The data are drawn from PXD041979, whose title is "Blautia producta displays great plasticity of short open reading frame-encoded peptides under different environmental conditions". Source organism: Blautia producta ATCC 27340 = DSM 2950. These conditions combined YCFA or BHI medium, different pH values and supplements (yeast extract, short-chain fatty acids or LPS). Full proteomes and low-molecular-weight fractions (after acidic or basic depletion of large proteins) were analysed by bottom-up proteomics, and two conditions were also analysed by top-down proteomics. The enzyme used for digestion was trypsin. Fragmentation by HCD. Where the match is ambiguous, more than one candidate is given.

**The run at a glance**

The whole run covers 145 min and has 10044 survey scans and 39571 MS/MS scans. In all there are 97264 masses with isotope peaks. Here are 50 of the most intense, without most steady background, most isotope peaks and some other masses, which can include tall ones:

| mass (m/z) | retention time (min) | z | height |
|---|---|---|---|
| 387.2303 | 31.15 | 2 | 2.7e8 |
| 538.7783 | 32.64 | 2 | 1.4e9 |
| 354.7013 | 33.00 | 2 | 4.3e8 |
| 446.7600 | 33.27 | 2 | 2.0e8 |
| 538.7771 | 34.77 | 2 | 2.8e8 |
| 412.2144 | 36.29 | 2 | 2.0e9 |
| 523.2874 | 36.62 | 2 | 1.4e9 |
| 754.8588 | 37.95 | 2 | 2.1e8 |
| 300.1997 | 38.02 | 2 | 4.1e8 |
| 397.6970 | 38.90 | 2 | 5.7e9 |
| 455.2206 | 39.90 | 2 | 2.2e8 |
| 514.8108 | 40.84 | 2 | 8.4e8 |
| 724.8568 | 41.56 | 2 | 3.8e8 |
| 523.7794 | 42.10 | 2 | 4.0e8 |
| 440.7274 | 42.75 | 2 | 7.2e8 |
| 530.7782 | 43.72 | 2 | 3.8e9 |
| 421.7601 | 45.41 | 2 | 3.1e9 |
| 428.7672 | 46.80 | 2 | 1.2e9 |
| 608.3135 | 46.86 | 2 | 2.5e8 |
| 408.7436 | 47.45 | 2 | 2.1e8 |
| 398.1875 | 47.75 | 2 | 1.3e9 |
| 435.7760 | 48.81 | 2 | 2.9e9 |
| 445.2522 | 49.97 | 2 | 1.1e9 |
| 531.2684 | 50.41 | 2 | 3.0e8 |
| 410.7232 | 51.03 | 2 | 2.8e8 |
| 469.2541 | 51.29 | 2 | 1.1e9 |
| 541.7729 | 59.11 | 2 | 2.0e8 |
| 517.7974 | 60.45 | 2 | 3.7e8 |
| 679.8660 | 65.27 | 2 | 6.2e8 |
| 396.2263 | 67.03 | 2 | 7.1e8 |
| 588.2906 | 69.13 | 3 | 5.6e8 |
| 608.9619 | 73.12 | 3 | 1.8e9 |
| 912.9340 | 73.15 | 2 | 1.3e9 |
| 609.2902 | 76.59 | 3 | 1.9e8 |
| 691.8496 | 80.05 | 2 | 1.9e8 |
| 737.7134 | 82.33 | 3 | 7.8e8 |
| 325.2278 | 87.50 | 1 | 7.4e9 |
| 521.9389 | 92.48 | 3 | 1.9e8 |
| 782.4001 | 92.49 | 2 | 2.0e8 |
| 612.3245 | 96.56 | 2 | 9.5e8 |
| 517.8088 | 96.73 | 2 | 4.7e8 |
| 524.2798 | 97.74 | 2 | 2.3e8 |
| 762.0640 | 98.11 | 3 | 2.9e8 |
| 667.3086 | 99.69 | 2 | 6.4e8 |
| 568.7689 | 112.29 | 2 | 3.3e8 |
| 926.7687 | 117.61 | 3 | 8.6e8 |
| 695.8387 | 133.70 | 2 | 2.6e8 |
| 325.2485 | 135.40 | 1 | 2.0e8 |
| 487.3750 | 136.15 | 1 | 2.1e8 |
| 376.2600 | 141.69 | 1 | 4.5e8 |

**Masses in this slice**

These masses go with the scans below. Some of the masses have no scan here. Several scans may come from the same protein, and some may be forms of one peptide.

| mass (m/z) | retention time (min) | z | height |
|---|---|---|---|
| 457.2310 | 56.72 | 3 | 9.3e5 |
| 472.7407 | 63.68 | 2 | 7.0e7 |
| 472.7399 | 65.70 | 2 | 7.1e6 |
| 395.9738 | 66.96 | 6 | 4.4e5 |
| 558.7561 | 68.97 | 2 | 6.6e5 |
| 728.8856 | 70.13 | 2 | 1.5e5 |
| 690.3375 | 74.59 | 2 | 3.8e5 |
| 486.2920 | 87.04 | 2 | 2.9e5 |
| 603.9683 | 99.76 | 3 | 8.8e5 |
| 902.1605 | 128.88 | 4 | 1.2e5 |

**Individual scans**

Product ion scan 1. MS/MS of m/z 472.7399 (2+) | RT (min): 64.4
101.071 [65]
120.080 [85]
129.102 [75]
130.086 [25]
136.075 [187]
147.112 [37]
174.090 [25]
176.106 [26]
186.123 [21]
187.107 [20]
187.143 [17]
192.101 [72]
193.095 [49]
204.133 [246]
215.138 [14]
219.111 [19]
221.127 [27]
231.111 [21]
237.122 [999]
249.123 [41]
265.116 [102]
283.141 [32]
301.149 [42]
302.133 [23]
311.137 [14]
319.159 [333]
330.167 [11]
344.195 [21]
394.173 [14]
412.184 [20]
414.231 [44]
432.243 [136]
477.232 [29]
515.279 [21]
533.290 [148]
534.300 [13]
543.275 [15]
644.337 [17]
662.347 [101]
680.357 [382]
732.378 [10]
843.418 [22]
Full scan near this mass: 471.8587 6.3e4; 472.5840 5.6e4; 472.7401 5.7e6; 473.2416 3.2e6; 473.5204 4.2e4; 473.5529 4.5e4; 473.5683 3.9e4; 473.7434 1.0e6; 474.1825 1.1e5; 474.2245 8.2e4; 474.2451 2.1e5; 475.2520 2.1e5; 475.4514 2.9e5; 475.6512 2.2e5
Explained peaks:
147.112 → y1 +K
204.133 → y2 +G
533.290 → y5 +VET
311.137 → b2 +FY
412.184 → b3 +T
129.102 → y1-H2O
130.086 → y1-NH3
186.123 → y2-H2O
187.107 → y2-NH3
515.279 → y5-H2O
394.173 → b3-H2O
283.141 → a2
120.080 → imm. F
136.075 → imm. Y
Possible peptides:
* FYTVETGK, 55%
From: histidine kinase (walK_3, A0A4P6M567), if the peptide is right

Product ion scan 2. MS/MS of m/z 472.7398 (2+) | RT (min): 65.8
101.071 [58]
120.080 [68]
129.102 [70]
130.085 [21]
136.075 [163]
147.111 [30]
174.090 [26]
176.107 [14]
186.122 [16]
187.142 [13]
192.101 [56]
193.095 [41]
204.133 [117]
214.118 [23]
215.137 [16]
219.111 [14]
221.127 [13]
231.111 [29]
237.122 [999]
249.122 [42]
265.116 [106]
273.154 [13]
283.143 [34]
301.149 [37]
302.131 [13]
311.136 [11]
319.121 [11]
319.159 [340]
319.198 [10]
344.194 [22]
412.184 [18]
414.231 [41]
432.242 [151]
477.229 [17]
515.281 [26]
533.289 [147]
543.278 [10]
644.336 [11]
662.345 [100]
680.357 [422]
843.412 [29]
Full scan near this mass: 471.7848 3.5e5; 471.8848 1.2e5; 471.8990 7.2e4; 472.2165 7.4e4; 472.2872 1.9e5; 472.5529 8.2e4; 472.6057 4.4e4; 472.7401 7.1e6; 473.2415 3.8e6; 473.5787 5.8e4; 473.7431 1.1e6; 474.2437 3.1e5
Explained peaks:
147.111 → y1 +K
204.133 → y2 +G
533.289 → y5 +VET
311.136 → b2 +FY
412.184 → b3 +T
129.102 → y1-H2O
130.085 → y1-NH3
186.122 → y2-H2O
515.281 → y5-H2O
283.143 → a2
120.080 → imm. F
136.075 → imm. Y
Possible peptides:
* FYTVETGK, 45%
From: histidine kinase (walK_3, A0A4P6M567), if the peptide is right

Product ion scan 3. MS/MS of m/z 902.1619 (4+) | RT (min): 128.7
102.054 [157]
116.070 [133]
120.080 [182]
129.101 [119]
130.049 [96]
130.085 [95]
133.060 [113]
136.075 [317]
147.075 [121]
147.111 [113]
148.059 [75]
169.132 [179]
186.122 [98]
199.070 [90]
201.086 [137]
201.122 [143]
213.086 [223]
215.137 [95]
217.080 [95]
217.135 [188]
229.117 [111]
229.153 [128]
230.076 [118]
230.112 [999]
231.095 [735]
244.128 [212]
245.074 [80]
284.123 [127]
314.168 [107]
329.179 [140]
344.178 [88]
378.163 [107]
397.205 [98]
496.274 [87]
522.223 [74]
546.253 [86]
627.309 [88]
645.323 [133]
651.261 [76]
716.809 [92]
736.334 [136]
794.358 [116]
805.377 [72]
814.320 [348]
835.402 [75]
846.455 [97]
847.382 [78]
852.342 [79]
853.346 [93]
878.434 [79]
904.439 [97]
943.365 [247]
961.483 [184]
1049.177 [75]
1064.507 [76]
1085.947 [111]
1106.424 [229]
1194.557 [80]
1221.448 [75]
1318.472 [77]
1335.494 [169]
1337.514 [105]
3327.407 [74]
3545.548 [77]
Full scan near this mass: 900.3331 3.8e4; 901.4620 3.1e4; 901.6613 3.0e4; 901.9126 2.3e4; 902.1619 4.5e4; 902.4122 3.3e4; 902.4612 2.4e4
Explained peaks:
147.111 → y1 +K
522.223 → y4 +DEM
651.261 → y5 +E
814.320 → y6 +Y
943.365 → y7 +E
1106.424 → y8 +Y
1221.448 → y9 +D
1335.494 → y10 +N
546.253 → b5
645.323 → b6 +V
129.101 → y1-H2O
130.085 → y1-NH3
1318.472 → y10-NH3
627.309 → b6-H2O
217.135 → a2
378.163 → int FTE
102.054 → imm. E
120.080 → imm. F
136.075 → imm. Y
Possible peptides:
* LMETAVAFTEDLIAANHDNLVNDYEYEDEMK with an M+2 precursor, 55%
* LMETAVAFTEDLIAANHDN(deam)LVNDYEYEDEMK with an M+1 precursor, 15%
* LMETAVAFTEDLIAAN(deam)HDNLVNDYEYEDEMK with an M+1 precursor, 15%
The extra dalton could be deamidation or an isotope peak.
From: DUF3887 domain-containing protein (GXM18_16005, A0ABX6J9S3)

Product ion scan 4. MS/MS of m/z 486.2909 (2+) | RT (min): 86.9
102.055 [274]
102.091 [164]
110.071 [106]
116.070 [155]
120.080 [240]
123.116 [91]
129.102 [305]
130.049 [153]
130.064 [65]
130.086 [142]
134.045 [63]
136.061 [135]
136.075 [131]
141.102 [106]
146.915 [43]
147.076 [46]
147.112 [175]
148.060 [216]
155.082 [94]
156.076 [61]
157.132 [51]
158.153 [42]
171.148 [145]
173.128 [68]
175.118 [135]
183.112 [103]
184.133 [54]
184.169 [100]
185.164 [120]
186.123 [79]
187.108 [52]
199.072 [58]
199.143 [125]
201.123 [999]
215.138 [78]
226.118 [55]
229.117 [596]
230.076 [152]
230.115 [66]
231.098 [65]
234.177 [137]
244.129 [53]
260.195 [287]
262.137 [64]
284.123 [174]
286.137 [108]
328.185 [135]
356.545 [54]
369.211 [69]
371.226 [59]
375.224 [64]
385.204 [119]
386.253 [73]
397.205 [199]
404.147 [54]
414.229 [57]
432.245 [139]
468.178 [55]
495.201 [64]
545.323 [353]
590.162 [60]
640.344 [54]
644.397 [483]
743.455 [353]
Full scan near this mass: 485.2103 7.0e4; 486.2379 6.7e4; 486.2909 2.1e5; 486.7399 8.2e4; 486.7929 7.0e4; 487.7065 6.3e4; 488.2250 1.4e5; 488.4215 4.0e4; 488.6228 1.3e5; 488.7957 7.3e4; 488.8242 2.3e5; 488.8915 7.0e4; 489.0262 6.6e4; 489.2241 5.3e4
Explained peaks:
147.112 → y1 +K
260.195 → y2 +I
375.224 → y3 +D
432.245 → y4 +G
545.323 → y5 +I
644.397 → y6 +V
743.455 → y7 +V
229.117 → b2 +DL
328.185 → b3 +V
129.102 → y1-H2O
130.086 → y1-NH3
414.229 → y4-H2O
201.123 → a2
171.148 → int VV-CO
199.143 → int VV
286.137 → int IGD
385.204 → int VIGD
Possible peptides:
* DLVVIGDIK, 99%
From: Orotidine 5'-phosphate decarboxylase (pyrF, A0ABX6J5M0)

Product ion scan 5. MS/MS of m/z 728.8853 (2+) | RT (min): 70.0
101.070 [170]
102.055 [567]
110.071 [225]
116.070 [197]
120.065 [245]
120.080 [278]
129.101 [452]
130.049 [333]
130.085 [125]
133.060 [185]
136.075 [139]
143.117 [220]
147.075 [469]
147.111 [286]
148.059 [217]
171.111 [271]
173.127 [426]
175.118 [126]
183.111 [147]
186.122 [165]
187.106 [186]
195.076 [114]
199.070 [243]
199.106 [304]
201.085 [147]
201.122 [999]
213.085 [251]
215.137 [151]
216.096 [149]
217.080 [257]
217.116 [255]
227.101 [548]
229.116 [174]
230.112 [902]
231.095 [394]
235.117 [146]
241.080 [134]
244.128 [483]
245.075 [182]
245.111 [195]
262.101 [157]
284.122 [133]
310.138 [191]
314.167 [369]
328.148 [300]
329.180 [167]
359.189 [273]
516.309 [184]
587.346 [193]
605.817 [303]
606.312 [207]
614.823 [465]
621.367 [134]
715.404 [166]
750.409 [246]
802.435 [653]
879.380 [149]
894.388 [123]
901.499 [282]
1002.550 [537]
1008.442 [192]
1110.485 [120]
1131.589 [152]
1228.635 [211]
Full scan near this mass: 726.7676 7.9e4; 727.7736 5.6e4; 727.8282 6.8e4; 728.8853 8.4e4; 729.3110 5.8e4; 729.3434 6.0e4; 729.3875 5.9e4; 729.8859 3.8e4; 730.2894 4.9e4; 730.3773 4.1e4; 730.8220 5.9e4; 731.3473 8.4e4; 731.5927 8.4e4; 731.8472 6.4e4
Explained peaks:
147.111 → y1 +K
516.309 → y6
587.346 → y7 +A
715.404 → y8 +Q
802.435 → y9 +S
901.499 → y10 +V
1002.550 → y11 +T
1131.589 → y12 +E
1228.635 → y13 +P
614.823 → y13++
229.116 → b2 +DI
129.101 → y1-H2O
130.085 → y1-NH3
605.817 → y13-H2O++
606.312 → y13-NH3++
201.122 → a2
310.138 → int PET-H2O
328.148 → int PET
101.070 → imm. Q
102.055 → imm. E
Possible peptides:
* DIPETVSQAGAAAVK, 99%
From: CoB--CoM heterodisulfide reductase iron-sulfur subunit A family protein (GXM18_18305, A0ABX6JAV5)

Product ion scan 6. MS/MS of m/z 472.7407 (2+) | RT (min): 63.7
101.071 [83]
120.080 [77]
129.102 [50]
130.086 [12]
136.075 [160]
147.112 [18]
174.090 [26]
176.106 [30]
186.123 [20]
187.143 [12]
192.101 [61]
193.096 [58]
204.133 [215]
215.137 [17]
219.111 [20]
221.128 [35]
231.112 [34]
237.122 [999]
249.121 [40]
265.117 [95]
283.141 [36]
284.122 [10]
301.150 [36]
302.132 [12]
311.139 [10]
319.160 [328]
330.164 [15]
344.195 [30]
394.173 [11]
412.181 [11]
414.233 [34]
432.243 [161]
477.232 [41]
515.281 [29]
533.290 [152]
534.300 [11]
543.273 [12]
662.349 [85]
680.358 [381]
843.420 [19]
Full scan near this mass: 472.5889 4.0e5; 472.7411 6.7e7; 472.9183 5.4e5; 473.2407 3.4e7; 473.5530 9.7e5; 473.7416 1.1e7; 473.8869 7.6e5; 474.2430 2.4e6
Explained peaks:
147.112 → y1 +K
204.133 → y2 +G
533.290 → y5 +VET
311.139 → b2 +FY
412.181 → b3 +T
129.102 → y1-H2O
130.086 → y1-NH3
186.123 → y2-H2O
515.281 → y5-H2O
394.173 → b3-H2O
283.141 → a2
330.164 → int TVE
120.080 → imm. F
136.075 → imm. Y
Possible peptides:
* FYTVETGK, 70%
From: histidine kinase (walK_3, A0A4P6M567), if the peptide is right

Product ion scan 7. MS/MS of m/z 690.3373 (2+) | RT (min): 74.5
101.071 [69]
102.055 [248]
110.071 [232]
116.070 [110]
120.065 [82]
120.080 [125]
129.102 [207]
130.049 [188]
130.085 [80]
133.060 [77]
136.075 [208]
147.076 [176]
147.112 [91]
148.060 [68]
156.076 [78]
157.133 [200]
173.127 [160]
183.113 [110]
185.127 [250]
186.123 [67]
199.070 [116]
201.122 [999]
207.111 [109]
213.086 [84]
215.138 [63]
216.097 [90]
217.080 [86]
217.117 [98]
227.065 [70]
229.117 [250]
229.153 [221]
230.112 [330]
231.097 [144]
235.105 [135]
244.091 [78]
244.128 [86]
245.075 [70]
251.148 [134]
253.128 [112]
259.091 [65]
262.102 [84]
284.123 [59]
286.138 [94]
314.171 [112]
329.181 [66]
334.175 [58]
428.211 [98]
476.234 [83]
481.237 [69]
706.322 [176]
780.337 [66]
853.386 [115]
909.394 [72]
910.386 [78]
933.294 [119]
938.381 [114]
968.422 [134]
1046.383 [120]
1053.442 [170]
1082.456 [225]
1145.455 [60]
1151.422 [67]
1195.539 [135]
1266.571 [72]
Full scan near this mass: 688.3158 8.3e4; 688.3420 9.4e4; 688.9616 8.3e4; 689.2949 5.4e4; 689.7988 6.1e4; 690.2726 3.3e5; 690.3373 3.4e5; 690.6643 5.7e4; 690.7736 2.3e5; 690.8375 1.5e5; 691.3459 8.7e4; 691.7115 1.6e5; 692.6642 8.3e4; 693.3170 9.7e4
Explained peaks:
147.112 → y1 +K
476.234 → y4 +AEE
706.322 → y6 +TE
853.386 → y7 +F
968.422 → y8 +D
1082.456 → y9 +N
1195.539 → y10 +L
1266.571 → y11 +A
185.127 → b2 +IA
129.102 → y1-H2O
130.085 → y1-NH3
157.133 → a2
102.055 → imm. E
120.080 → imm. F
Possible peptides:
* IALNDFTEAEEK, 99%
From: Phosphotriesterase homology protein (php, A0ABZ0UD22)

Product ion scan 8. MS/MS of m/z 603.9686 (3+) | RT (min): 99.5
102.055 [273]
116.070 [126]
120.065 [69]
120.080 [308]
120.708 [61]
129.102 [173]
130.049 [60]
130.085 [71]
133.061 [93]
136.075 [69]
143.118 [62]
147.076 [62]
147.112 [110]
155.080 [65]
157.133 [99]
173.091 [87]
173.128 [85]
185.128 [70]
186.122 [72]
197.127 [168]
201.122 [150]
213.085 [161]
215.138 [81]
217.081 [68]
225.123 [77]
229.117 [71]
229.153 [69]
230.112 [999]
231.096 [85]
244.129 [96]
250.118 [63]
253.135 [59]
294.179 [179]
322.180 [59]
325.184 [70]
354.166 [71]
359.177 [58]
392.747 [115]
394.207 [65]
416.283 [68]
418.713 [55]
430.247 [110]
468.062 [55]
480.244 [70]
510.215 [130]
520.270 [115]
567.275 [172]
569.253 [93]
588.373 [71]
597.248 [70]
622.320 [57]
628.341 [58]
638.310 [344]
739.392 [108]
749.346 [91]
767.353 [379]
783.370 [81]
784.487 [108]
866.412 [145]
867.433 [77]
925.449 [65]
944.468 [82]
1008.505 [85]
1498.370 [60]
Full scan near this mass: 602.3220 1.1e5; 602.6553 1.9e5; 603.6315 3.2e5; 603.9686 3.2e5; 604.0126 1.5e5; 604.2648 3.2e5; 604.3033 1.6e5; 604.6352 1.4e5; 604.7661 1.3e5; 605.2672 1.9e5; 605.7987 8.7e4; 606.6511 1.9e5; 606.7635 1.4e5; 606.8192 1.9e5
Explained peaks:
147.112 → y1 +K
294.179 → y2 +F
480.244 → y4 +GE
567.275 → y5 +S
638.310 → y6 +A
767.353 → y7 +E
866.412 → y8 +V
1008.505 → y10 +AA
129.102 → y1-H2O
130.085 → y1-NH3
749.346 → y7-H2O
225.123 → b2-H2O
354.166 → b3-H2O
569.253 → b5-H2O
925.449 → b9-H2O
102.055 → a1
215.138 → a2
244.129 → int TAA
120.080 → imm. F
Possible peptides:
* ELEQSITAAVEASGEFK with an M+1 precursor, 99%
From: DUF3887 domain-containing protein (GXM18_16005, A0ABX6J9S3)

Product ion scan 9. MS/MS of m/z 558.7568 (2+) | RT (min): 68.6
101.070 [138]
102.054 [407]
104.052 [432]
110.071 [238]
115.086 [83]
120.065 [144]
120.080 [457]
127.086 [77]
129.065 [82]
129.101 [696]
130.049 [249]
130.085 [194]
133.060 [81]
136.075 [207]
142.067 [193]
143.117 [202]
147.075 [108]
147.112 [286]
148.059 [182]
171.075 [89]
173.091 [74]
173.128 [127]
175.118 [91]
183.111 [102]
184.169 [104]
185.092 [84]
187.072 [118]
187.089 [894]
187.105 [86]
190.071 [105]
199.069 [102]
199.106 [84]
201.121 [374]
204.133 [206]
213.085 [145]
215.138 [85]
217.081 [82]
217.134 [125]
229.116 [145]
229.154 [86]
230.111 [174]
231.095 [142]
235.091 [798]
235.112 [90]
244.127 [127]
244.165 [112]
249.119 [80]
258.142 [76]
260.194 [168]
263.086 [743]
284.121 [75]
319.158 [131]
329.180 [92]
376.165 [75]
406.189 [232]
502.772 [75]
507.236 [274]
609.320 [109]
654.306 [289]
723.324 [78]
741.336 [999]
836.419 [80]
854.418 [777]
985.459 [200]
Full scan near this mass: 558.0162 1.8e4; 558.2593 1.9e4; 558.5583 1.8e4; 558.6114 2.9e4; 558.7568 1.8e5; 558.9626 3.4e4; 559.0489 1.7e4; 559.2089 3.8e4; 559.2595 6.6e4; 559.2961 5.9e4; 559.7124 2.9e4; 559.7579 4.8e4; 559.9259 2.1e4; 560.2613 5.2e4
Explained peaks:
147.112 → y1 +K
204.133 → y2 +G
319.158 → y3 +D
406.189 → y4 +S
507.236 → y5 +T
654.306 → y6 +F
741.336 → y7 +S
854.418 → y8 +I
985.459 → y9 +M
263.086 → b2 +MM
129.101 → y1-H2O
130.085 → y1-NH3
187.105 → y2-NH3
723.324 → y7-H2O
235.091 → a2
173.128 → int IS-CO
183.111 → int IS-H2O
201.121 → int IS
249.119 → int FT
104.052 → imm. M
120.080 → imm. F
Possible peptides:
* MMISFTSDGK, 99%
From: DUF3887 domain-containing protein (GXM18_16005, A0ABX6J9S3)

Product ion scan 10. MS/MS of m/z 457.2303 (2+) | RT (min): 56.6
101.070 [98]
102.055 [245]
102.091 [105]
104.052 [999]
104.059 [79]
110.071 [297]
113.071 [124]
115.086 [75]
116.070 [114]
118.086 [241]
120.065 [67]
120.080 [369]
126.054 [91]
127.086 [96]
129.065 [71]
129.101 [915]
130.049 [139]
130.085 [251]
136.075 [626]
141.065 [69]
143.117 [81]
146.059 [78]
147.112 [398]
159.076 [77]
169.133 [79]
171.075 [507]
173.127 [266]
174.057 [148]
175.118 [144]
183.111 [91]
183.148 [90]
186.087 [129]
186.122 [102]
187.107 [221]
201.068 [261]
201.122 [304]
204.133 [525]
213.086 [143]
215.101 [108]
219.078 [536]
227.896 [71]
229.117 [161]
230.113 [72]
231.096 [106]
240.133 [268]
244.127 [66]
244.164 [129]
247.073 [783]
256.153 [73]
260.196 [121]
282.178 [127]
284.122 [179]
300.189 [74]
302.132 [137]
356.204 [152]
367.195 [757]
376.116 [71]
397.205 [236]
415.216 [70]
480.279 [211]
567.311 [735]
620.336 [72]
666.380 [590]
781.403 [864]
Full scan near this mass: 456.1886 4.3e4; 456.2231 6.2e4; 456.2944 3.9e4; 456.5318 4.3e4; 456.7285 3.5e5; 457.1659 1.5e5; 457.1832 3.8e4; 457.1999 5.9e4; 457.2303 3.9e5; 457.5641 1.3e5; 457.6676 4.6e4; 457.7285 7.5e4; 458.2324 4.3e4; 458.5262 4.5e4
Explained peaks:
147.112 → y1 +K
204.133 → y2 +G
367.195 → y3 +Y
480.279 → y4 +L
567.311 → y5 +S
666.380 → y6 +V
781.403 → y7 +D
247.073 → b2 +MD
129.101 → y1-H2O
130.085 → y1-NH3
186.122 → y2-H2O
187.107 → y2-NH3
219.078 → a2
173.127 → int SL-CO
183.111 → int SL-H2O
201.122 → int SL
215.101 → int DV
282.178 → int VSL-H2O
284.122 → int DVS-H2O
300.189 → int VSL
302.132 → int DVS
415.216 → int DVSL
104.052 → imm. M
136.075 → imm. Y
Possible peptides:
* MDVSLYGK with an M+1 precursor, 99%
From: Citrate synthase (GXM18_26820, A0ABX6JIV6)

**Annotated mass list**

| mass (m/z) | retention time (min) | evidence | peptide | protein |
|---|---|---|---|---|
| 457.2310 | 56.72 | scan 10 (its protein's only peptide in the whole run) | MDVSLYGK with an M+1 precursor | Citrate synthase (A0ABX6JIV6) (rests on one peptide) |
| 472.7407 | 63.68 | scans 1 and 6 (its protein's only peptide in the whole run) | FYTVETGK (uncertain) | histidine kinase (A0A4P6M567), if the peptide is right (rests on one peptide) |
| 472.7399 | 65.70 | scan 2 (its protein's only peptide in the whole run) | FYTVETGK (only a guess) | histidine kinase (A0A4P6M567), if the peptide is right (rests on one peptide) |
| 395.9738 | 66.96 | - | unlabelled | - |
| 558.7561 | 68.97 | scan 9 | MMISFTSDGK | DUF3887 domain-containing protein (A0ABX6J9S3) |
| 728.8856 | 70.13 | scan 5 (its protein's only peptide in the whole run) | DIPETVSQAGAAAVK | CoB--CoM heterodisulfide reductase iron-sulfur subunit A family protein (A0ABX6JAV5) (rests on one peptide) |
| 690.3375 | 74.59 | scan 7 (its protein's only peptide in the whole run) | IALNDFTEAEEK | php (rests on one peptide) |
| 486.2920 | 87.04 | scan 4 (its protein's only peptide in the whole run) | DLVVIGDIK | pyrF (rests on one peptide) |
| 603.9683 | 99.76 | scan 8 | ELEQSITAAVEASGEFK with an M+1 precursor | DUF3887 domain-containing protein (A0ABX6J9S3) |
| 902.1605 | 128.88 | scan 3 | LMETAVAFTEDLIAANHDNLVNDYEYEDEMK with an M+2 precursor (uncertain) | DUF3887 domain-containing protein (A0ABX6J9S3) |

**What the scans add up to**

- Scans 3, 8 and 9: 3 peptides of DUF3887 domain-containing protein (GXM18_16005, A0ABX6J9S3). These scans cover residues 71-101, 108-124 and 154-163 of its 176 residues.